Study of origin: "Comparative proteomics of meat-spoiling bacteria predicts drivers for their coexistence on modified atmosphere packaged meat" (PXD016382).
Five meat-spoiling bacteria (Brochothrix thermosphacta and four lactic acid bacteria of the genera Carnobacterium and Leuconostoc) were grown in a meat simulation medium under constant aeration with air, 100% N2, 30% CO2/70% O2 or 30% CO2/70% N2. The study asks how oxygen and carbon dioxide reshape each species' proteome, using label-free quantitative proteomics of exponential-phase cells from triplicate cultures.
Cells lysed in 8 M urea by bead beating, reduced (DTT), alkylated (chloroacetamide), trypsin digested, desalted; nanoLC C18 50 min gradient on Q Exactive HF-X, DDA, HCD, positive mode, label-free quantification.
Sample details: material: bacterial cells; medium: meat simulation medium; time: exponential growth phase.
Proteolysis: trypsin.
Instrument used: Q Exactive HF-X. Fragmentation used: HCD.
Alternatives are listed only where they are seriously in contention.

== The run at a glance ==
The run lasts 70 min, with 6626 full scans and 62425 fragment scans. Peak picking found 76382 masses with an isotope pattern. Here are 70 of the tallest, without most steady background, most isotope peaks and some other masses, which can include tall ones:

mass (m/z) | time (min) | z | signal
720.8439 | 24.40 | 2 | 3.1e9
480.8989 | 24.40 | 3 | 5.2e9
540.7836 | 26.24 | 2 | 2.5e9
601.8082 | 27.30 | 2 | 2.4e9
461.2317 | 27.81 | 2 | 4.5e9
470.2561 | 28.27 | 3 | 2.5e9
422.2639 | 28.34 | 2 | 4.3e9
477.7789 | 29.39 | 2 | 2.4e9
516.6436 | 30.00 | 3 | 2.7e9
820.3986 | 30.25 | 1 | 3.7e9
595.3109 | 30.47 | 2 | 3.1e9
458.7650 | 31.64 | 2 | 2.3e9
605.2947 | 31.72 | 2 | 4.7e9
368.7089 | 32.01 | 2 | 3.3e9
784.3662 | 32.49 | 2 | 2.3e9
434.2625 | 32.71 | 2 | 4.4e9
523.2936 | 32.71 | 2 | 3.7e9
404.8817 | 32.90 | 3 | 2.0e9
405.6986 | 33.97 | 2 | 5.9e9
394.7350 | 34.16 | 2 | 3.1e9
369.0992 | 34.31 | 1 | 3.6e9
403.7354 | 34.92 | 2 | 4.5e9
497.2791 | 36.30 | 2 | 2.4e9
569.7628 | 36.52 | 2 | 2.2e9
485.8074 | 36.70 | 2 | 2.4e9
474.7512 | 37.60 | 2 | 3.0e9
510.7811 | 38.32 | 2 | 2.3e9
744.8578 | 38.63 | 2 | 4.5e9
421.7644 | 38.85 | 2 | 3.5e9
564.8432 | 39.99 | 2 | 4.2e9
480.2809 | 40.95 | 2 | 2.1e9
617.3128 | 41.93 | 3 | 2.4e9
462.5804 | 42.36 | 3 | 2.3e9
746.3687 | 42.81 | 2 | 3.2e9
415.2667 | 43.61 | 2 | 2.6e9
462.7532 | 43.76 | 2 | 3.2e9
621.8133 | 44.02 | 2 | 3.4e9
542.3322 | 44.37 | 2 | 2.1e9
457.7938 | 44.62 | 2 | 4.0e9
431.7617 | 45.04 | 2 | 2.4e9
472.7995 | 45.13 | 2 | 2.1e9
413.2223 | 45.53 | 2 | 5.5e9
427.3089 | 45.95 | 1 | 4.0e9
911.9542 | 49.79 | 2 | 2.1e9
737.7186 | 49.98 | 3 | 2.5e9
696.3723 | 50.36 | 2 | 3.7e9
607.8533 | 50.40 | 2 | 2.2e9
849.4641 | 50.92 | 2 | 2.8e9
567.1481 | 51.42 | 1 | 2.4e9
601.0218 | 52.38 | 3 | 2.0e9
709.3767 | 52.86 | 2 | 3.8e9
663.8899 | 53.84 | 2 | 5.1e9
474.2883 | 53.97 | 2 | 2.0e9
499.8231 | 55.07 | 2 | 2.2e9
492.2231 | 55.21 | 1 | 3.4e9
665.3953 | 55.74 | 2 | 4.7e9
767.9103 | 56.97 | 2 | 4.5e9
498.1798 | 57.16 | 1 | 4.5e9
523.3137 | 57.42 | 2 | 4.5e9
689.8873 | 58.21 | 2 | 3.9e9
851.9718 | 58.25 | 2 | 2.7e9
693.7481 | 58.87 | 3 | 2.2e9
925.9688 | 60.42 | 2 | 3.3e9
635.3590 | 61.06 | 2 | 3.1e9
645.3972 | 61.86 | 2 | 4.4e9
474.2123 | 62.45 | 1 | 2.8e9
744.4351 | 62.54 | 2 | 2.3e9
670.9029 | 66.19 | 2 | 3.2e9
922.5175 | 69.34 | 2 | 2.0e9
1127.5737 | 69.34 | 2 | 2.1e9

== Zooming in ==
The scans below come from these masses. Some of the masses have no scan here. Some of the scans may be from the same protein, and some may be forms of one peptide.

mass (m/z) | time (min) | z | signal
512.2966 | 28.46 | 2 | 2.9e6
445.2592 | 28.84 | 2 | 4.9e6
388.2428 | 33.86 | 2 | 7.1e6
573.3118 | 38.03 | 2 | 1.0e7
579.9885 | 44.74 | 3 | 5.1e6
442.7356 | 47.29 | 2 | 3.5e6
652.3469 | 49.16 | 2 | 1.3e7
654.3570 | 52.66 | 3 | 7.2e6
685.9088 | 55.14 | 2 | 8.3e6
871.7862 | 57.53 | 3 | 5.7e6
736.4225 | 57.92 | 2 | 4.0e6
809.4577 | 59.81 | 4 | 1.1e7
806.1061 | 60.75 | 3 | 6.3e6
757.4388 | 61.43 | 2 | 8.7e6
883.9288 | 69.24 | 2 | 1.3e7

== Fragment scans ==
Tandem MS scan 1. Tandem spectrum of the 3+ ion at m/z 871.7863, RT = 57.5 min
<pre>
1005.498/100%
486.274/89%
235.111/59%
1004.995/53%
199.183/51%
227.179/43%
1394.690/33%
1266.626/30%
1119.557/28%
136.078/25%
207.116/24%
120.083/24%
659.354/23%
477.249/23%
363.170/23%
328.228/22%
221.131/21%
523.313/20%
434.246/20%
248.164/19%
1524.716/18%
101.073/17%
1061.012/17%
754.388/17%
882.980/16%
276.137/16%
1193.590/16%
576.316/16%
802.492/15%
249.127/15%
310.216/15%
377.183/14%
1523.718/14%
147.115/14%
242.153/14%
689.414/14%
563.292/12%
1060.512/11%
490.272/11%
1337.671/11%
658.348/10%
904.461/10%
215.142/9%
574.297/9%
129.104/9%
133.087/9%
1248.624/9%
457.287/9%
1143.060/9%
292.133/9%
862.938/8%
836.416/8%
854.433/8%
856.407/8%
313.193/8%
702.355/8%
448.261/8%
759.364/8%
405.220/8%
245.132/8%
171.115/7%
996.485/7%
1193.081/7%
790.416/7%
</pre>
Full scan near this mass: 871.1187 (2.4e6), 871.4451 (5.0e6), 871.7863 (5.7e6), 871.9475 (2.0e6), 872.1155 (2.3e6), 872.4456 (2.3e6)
Hits:
  ILTFQPSLIAC[Carbamidomethyl]GHGDWLTDPNQK with an M+2 precursor - 90%
Protein: MBL fold metallo-hydrolase (RAK27_07620, A0AAW9K4A8)
Peak annotations:
101.07	imm. Q
120.08	imm. F
129.10	y1-H2O
147.12	y1
199.18	a2
227.18	b2
310.22	b3-H2O
328.23	b3
457.29	b4-H2O
486.27	y4
490.27	LTFQ internal
702.36	y6
856.41	y15²⁺
996.49	y18-NH3²⁺
1005.00	y18²⁺
1005.50	y18²⁺ isotope
1060.51	y19-NH3²⁺
1061.01	y19-NH3²⁺ isotope
1193.08	y21²⁺
1193.59	y21²⁺ isotope

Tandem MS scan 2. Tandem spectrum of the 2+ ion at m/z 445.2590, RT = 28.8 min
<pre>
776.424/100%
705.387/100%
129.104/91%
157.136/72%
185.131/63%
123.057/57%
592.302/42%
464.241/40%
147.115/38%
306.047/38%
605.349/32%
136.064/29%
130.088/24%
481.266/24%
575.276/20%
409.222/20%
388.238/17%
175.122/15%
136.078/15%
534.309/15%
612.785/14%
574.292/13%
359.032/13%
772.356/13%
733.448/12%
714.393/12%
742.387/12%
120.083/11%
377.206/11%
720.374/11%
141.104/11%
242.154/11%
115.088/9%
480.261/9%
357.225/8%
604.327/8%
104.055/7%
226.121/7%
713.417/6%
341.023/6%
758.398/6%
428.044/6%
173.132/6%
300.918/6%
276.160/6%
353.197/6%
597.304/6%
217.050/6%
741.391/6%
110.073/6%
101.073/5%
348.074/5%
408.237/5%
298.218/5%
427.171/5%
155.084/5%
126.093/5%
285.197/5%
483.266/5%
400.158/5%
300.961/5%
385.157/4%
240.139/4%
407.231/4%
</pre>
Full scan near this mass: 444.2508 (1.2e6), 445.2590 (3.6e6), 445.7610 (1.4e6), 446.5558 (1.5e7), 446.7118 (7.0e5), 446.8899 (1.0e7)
Hits:
  IAIQSTEK - 99%
Protein: MBL fold metallo-hydrolase (RAK27_07620, A0AAW9K4A8)
Peak annotations:
101.07	imm. Q
129.10	y1-H2O
130.09	y1-NH3
147.12	y1
157.14	a2
185.13	b2
242.15	IQ internal
276.16	y2
298.22	b3
353.20	y6²⁺
377.21	y3
464.24	y4
574.29	y5-H2O
575.28	y5-NH3
592.30	y5
705.39	y6
776.42	y7

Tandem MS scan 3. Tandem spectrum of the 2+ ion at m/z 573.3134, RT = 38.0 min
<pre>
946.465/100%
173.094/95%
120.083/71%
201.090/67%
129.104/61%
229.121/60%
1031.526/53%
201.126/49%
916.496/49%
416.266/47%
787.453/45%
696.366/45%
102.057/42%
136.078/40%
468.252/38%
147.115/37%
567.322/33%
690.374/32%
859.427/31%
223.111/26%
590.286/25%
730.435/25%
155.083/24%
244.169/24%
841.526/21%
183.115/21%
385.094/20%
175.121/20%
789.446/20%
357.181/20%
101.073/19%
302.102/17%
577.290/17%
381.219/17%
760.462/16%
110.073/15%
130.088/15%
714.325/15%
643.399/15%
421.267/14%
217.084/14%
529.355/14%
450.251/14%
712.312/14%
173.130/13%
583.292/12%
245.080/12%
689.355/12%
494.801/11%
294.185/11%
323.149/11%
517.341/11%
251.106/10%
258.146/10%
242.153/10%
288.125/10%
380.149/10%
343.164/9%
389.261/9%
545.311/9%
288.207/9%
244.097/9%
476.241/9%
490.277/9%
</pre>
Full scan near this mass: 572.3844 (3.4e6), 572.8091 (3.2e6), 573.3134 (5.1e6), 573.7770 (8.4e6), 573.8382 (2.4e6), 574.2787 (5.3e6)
Hits:
  LDQVLTEAEK - 98%
Protein: Putative competence-damage inducible protein (cinA, A0AAW9JPA7)
Peak annotations:
101.07	imm. Q
102.06	imm. E
129.10	y1-H2O
130.09	y1-NH3
147.12	y1
201.13	a2
229.12	b2
258.15	y2-H2O
357.18	b3
450.25	y8-H2O²⁺
476.24	y4
577.29	y5
690.37	y6
789.45	y7
Probably mixed in: IDEGSNLGAIR (2+, m/z 572.80): y1 175.12, y2 288.21, y4 416.27, y5 529.36, y6 643.40, y7 730.44, y8 787.45, y9 916.50, y10 1031.53

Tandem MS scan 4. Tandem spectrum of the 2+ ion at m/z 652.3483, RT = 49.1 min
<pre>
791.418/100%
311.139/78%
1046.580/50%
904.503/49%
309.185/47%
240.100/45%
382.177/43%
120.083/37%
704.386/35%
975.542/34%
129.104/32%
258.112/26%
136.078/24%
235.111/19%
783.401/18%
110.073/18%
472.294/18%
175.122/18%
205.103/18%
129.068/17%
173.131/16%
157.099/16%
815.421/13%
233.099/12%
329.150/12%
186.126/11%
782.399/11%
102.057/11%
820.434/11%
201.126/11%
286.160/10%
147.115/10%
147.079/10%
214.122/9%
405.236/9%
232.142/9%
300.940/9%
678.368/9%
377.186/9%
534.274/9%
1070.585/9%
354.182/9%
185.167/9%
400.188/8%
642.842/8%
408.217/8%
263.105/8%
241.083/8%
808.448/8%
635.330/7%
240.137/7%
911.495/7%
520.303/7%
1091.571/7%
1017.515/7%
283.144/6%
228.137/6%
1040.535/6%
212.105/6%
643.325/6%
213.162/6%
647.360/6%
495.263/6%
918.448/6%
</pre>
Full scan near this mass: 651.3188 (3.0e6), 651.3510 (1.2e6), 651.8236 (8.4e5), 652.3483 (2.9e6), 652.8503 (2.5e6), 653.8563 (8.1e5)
Hits:
  EQAALSGLEMVR - 99%
Protein: Putative competence-damage inducible protein (cinA, A0AAW9JPA7)
Peak annotations:
102.06	a1
173.13	LS-CO internal
175.12	y1
201.13	LS internal
240.10	b2-H2O
241.08	b2-NH3
258.11	b2
311.14	b3-H2O
329.15	b3
382.18	b4-H2O
400.19	b4
405.24	y3
495.26	b5-H2O
534.27	y4
647.36	y5
704.39	y6
791.42	y7
904.50	y8
975.54	y9
1046.58	y10

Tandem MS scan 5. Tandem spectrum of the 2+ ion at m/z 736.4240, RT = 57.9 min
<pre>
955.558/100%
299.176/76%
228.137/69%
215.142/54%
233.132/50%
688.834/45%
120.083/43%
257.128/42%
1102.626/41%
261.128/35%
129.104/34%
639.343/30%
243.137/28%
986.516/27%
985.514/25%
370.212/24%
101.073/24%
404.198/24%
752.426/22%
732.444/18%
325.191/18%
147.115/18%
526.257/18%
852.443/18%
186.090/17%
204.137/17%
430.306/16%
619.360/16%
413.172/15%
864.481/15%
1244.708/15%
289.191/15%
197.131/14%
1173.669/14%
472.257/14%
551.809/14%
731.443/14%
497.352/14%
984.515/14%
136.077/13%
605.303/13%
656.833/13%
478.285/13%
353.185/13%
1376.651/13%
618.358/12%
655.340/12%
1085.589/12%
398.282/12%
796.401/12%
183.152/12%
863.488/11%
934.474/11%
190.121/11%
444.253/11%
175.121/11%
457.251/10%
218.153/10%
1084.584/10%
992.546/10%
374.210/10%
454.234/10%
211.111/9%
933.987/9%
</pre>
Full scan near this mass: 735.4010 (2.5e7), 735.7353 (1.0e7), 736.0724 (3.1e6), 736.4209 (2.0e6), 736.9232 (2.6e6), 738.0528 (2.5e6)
Hits:
  INAAFPDAEILIGK - 99%
Protein: MBL fold metallo-hydrolase (RAK27_07620, A0AAW9K4A8)
Peak annotations:
120.08	imm. F
129.10	y1-H2O
147.12	y1
204.14	y2
211.11	b2-NH3
228.14	b2
257.13	NAA internal
299.18	b3
353.19	b4-NH3
370.21	b4
404.20	NAAF internal
413.17	PDAE internal
430.31	y4
478.29	y9²⁺
526.26	PDAEI internal
639.34	PDAEIL internal
955.56	y9
1102.63	y10
1173.67	y11
1244.71	y12

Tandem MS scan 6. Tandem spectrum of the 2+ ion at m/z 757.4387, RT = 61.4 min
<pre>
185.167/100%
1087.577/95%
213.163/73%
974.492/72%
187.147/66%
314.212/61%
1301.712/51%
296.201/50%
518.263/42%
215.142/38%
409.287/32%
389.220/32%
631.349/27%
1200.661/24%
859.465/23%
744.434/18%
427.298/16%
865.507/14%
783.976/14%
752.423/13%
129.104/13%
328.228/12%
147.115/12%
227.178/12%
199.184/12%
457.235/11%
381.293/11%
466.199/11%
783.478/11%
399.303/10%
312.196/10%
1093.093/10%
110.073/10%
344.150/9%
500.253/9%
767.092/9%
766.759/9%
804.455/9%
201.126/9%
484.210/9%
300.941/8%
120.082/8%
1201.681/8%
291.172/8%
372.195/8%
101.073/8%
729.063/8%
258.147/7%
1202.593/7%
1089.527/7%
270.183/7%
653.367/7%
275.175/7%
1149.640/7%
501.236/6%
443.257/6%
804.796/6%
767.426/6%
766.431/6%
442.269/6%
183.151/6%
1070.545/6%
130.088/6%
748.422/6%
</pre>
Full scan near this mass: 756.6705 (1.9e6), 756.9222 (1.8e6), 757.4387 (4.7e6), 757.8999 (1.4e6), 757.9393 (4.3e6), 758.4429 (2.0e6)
Hits:
  LVTILDDLIENQK - 99%
Protein: Putative competence-damage inducible protein (cinA, A0AAW9JPA7)
Peak annotations:
101.07	imm. Q
129.10	y1-H2O
130.09	y1-NH3
147.12	y1
185.17	a2
187.15	TI-CO internal
199.18	IL-CO internal
201.13	VT internal
213.16	b2
215.14	TI internal
227.18	IL internal
258.15	y2-NH3
275.18	y2
296.20	b3-H2O
314.21	b3
328.23	TIL internal
344.15	LDD internal
372.20	y3-NH3
389.22	y3
399.30	a4
409.29	b4-H2O
427.30	b4
443.26	TILD internal
457.24	ILDD internal
500.25	y4-H2O
501.24	y4-NH3
518.26	y4
631.35	y5
744.43	y6
752.42	b7-H2O
859.47	y7
865.51	b8-H2O
974.49	y8
1070.55	y9-NH3
1087.58	y9
1200.66	y10
1301.71	y11

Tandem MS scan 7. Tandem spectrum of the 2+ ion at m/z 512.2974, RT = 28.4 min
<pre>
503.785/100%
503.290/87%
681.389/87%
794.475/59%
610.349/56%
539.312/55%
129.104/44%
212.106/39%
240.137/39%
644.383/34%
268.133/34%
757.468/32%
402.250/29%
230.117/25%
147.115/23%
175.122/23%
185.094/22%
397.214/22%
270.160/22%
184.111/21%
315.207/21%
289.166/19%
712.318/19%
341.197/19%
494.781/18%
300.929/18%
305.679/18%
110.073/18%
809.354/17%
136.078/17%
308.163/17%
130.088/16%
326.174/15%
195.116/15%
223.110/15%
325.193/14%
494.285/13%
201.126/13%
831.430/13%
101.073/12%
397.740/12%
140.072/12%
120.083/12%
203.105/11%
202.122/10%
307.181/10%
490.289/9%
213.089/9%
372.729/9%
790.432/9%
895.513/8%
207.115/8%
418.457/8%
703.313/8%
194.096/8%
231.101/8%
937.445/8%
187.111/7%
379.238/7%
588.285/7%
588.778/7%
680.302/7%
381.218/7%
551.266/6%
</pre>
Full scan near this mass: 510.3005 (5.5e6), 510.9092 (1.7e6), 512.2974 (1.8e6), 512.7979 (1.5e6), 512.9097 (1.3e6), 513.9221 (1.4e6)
Hits:
  QTIAAHLNR - 99%
Protein: Putative competence-damage inducible protein (cinA, A0AAW9JPA7)
Peak annotations:
101.07	a1
110.07	imm. H
175.12	y1
202.12	a2
212.11	b2-H2O
213.09	b2-NH3
230.12	b2
270.16	y4²⁺
289.17	y2
305.68	y5²⁺
315.21	a3
325.19	b3-H2O
326.17	b3-NH3
341.20	y6²⁺
397.21	b4-NH3
397.74	y7²⁺
402.25	y3
503.29	precursor-H2O²⁺
503.79	precursor-NH3²⁺
539.31	y4
610.35	y5
681.39	y6
794.48	y7

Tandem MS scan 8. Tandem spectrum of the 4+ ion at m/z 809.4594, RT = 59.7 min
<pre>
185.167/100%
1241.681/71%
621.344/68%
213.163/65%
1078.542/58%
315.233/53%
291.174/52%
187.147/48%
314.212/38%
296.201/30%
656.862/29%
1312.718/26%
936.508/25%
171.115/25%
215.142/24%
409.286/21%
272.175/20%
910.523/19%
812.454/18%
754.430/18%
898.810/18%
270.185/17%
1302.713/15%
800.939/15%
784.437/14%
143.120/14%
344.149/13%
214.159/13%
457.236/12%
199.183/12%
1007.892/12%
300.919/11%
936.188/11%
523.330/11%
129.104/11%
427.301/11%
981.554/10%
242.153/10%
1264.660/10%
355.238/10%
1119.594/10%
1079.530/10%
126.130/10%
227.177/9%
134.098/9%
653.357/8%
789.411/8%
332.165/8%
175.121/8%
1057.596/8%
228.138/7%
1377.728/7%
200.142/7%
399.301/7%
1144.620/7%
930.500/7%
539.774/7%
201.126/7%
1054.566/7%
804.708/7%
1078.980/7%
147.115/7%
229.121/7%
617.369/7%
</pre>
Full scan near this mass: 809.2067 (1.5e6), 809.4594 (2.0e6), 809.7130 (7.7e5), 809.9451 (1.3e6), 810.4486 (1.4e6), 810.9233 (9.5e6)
Hits:
  LVTILDDLIENQKNPTIAPYAGVHEVTLR with an M+2 precursor - 75%
  LVTILDDLIEN[Deamidated]QKNPTIAPYAGVHEVTLR with an M+1 precursor - 5%
  LVTILDDLIENQKN[Deamidated]PTIAPYAGVHEVTLR with an M+1 precursor - 5%
Protein: Putative competence-damage inducible protein (cinA, A0AAW9JPA7)
Peak annotations (top candidate):
175.12	y1
185.17	a2
187.15	TI-CO internal
199.18	IL-CO internal
201.13	VT internal
213.16	b2
215.14	TI internal
227.18	IL internal
228.14	AGV internal
229.12	LD internal
296.20	b3-H2O
314.21	b3
332.17	APY internal
344.15	LDD internal
399.30	a4
409.29	b4-H2O
427.30	b4
457.24	ILDD internal
617.37	y5
621.34	y11²⁺
656.86	y12²⁺
754.43	y6
812.45	y15²⁺
910.52	y8
981.55	y9
1144.62	y10
1241.68	y11
1312.72	y12

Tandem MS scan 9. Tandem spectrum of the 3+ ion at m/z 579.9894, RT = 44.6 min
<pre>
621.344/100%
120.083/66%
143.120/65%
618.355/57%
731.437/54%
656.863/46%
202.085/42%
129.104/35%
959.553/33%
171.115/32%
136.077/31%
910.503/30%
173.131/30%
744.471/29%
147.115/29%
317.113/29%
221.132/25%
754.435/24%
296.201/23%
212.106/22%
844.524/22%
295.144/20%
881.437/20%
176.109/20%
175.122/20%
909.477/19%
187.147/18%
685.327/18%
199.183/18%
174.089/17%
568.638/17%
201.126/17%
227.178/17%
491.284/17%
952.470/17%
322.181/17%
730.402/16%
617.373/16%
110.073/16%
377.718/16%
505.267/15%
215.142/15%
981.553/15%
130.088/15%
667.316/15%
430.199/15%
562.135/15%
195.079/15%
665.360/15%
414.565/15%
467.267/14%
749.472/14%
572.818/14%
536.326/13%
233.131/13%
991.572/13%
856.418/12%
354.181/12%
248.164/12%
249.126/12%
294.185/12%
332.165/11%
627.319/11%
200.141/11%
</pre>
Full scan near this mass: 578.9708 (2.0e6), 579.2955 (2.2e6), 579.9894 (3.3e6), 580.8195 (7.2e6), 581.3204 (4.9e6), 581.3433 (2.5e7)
Hits:
  NPTIAPYAGVHEVTLR - 99%
Protein: Putative competence-damage inducible protein (cinA, A0AAW9JPA7)
Peak annotations:
110.07	imm. H
136.08	imm. Y
175.12	y1
195.08	b2-NH3
212.11	b2
295.14	b3-H2O
332.17	APY internal
377.72	y6²⁺
491.28	y9²⁺
572.82	y10²⁺
617.37	y5
621.34	y11²⁺
656.86	y12²⁺
754.44	y6
981.55	y9
Probably mixed in: NSDLILDAATK (2+, m/z 580.82): y1 147.12, b2 202.09, y2 248.16, b3 317.11, b4 430.20, y5 505.27, y6 618.36, y7 731.44, y8 844.52, y9 959.55

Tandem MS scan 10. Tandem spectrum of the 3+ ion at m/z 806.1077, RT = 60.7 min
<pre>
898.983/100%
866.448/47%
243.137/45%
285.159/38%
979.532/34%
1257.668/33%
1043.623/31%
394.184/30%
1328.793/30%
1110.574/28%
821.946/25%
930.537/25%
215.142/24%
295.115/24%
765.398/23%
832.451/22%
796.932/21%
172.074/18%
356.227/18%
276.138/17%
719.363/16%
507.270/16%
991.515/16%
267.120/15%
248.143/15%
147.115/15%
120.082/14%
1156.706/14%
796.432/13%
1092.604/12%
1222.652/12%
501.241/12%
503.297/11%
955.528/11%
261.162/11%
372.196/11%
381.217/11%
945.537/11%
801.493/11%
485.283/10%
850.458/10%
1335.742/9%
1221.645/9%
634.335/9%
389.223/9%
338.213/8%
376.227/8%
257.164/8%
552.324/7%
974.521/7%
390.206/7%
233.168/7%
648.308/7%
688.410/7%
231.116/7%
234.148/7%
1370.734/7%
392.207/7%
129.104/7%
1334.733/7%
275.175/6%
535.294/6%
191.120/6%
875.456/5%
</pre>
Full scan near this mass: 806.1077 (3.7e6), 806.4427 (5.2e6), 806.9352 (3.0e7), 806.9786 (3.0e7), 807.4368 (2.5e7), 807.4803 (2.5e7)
Hits:
  MYVLLPGPPSELKPMFLQEAR - 90%
Protein: Putative competence-damage inducible protein (cinA, A0AAW9JPA7)
Peak annotations:
120.08	imm. F
267.12	a2
295.12	b2
376.23	YVL internal
389.22	FLQ internal
392.21	MFL internal
394.18	b3
507.27	b4
821.95	y14²⁺
850.46	y15²⁺
898.98	y16²⁺
955.53	y17²⁺
991.52	y8

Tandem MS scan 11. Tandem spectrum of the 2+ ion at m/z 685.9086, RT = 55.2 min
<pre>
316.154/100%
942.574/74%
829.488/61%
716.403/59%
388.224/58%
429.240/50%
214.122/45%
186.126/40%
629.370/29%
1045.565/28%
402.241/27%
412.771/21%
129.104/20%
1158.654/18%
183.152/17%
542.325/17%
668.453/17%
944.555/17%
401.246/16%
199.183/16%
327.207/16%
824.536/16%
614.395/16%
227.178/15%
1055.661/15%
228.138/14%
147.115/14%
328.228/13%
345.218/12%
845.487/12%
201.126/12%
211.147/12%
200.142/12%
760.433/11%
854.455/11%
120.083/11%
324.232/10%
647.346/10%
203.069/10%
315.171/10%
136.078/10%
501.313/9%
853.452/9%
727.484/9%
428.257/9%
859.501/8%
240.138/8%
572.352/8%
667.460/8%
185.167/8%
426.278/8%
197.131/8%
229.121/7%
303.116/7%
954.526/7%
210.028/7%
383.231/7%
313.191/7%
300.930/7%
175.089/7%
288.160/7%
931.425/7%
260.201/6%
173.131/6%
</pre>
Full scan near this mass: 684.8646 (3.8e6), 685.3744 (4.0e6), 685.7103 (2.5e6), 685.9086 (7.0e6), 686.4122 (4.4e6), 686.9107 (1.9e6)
Hits:
  SDLIILSGGLGPTK - 99%
Protein: Putative competence-damage inducible protein (cinA, A0AAW9JPA7)
Peak annotations:
129.10	y1-H2O
147.12	y1
173.13	LS-CO internal
199.18	LI-CO internal
201.13	LS internal
203.07	b2
227.18	LI internal
228.14	GGL internal
229.12	DL internal
288.16	a3
315.17	LSGG internal
316.15	b3
327.21	y3-H2O
345.22	y3
401.25	a4
402.24	y4
429.24	b4
542.33	b5
572.35	y6
629.37	y7
716.40	y8
829.49	y9
942.57	y10
1055.66	y11
Probably mixed in: NVIGEVLSNEGLK (2+, m/z 686.39): b2 214.12, y2 260.20, y6 647.35, y7 760.43, y8 859.50, y10 1045.57, y11 1158.65

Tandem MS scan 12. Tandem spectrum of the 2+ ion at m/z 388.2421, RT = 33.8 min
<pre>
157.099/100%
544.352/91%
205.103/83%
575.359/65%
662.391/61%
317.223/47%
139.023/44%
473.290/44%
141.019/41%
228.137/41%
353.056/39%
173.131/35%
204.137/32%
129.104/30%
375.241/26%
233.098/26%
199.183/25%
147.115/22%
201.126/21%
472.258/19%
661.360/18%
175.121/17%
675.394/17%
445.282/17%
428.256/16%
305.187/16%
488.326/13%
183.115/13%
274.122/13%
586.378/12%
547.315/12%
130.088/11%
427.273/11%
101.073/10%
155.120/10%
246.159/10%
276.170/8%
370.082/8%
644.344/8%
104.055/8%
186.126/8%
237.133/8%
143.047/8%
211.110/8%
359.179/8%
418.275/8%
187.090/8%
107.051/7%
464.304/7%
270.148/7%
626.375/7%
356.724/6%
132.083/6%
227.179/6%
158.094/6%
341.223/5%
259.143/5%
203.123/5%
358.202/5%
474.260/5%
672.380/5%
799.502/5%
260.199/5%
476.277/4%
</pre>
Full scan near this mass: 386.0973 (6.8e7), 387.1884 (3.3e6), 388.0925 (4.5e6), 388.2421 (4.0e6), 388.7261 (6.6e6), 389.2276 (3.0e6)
Hits:
  LSSLVTR - 95%
Protein: MBL fold metallo-hydrolase (RAK27_07620, A0AAW9K4A8)
Peak annotations:
158.09	y1-NH3
173.13	a2
175.12	y1
183.12	b2-H2O
201.13	b2
259.14	y2-NH3
270.15	b3-H2O
276.17	y2
375.24	y3
488.33	y4
575.36	y5
662.39	y6
Probably mixed in: TMVQIGK (2+, m/z 388.73): y1 147.12, y2 204.14, b2 233.10, y3 317.22, y4 445.28, y5 544.35, y6 675.39

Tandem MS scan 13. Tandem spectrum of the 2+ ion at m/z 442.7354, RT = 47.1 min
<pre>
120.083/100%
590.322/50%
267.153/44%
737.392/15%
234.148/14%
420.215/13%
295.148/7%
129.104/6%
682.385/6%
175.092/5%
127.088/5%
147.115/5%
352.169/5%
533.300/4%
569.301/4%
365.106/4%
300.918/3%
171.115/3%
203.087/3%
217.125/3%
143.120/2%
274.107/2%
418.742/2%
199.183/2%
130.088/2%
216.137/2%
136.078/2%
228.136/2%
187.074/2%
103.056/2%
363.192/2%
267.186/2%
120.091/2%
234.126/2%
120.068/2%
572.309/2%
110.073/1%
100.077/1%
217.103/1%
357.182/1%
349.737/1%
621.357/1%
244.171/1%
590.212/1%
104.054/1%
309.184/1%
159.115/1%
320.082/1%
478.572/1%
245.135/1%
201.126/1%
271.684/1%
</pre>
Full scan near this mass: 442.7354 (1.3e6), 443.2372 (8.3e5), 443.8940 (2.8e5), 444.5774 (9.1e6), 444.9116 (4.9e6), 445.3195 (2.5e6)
Hits:
  FFGIGESK - 99%
Protein: Putative competence-damage inducible protein (cinA, A0AAW9JPA7)
Peak annotations:
120.08	imm. F
129.10	y1-H2O
130.09	y1-NH3
143.12	GI-CO internal
147.12	y1
171.12	GI internal
187.07	GE internal
216.14	y2-H2O
228.14	GIG internal
234.15	y2
267.15	y5²⁺
274.11	GES internal
295.15	b2
352.17	b3
357.18	GIGE internal
363.19	y3
420.22	y4
533.30	y5
572.31	y6-H2O
590.32	y6
737.39	y7

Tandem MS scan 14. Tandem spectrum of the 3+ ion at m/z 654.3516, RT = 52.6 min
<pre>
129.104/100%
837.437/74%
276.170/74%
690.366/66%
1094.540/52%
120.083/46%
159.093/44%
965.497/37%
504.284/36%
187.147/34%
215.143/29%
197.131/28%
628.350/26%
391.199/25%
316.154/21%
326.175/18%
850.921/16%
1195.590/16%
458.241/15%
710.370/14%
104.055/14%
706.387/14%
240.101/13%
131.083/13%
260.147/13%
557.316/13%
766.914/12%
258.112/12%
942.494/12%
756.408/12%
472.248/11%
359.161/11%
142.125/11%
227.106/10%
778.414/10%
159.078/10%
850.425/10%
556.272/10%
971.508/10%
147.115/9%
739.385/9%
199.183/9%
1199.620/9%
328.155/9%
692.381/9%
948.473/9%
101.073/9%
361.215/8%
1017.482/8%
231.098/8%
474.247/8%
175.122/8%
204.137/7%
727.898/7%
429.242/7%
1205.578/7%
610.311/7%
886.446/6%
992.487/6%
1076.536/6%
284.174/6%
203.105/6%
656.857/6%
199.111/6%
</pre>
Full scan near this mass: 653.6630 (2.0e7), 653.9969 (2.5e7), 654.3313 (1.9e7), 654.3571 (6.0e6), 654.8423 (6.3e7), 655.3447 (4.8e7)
Compared with scan 11, this peptide measures about 590.23 Da heavier. Shared peaks include scan 11's b3, b4 and y1. Shifted by that mass: scan 11's y4 to 992.49 (y9 here).
Hits:
  SDLIILSGGLGPTKDDMTK - 90%
Protein: Putative competence-damage inducible protein (cinA, A0AAW9JPA7)
Peak annotations:
104.06	imm. M
129.10	y1-H2O
147.12	y1
316.15	b3
429.24	b4
610.31	y12²⁺
710.37	y14²⁺
766.91	y15²⁺
992.49	y9
Probably mixed in: MKPETLDAMWQAVSSHK (3+, m/z 653.66): b2 260.15, y2 284.17, y4 458.24, y6 628.35, y7 756.41, b8 886.45, y8 942.49, b9 1017.48

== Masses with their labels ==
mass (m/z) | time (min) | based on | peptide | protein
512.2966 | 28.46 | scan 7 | QTIAAHLNR | cinA
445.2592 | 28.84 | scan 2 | IAIQSTEK | MBL fold metallo-hydrolase (A0AAW9K4A8)
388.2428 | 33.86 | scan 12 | LSSLVTR | MBL fold metallo-hydrolase (A0AAW9K4A8)
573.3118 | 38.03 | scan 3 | LDQVLTEAEK | cinA
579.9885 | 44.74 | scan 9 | NPTIAPYAGVHEVTLR | cinA
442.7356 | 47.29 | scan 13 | FFGIGESK | cinA
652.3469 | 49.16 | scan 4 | EQAALSGLEMVR | cinA
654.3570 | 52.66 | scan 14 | SDLIILSGGLGPTKDDMTK | cinA
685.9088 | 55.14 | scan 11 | SDLIILSGGLGPTK | cinA
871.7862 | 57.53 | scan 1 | ILTFQPSLIAC[Carbamidomethyl]GHGDWLTDPNQK with an M+2 precursor | MBL fold metallo-hydrolase (A0AAW9K4A8)
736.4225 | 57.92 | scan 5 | INAAFPDAEILIGK | MBL fold metallo-hydrolase (A0AAW9K4A8)
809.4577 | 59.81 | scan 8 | LVTILDDLIENQKNPTIAPYAGVHEVTLR with an M+2 precursor (uncertain) | cinA
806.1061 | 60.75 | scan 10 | MYVLLPGPPSELKPMFLQEAR | cinA
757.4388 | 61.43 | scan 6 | LVTILDDLIENQK | cinA
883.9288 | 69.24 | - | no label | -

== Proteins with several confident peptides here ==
- Scans 1, 2, 5 and 12: 4 peptides of MBL fold metallo-hydrolase (RAK27_07620, A0AAW9K4A8). These scans cover residues 76-89 and 190-227 of its 233 residues.
- Scans 3, 4, 6, 7, 8, 9, 10, 11, 13 and 14: 10 peptides of Putative competence-damage inducible protein (cinA, A0AAW9JPA7). These scans cover residues 49-58, 60-87, 145-165, 185-221 and 397-408 of its 419 residues.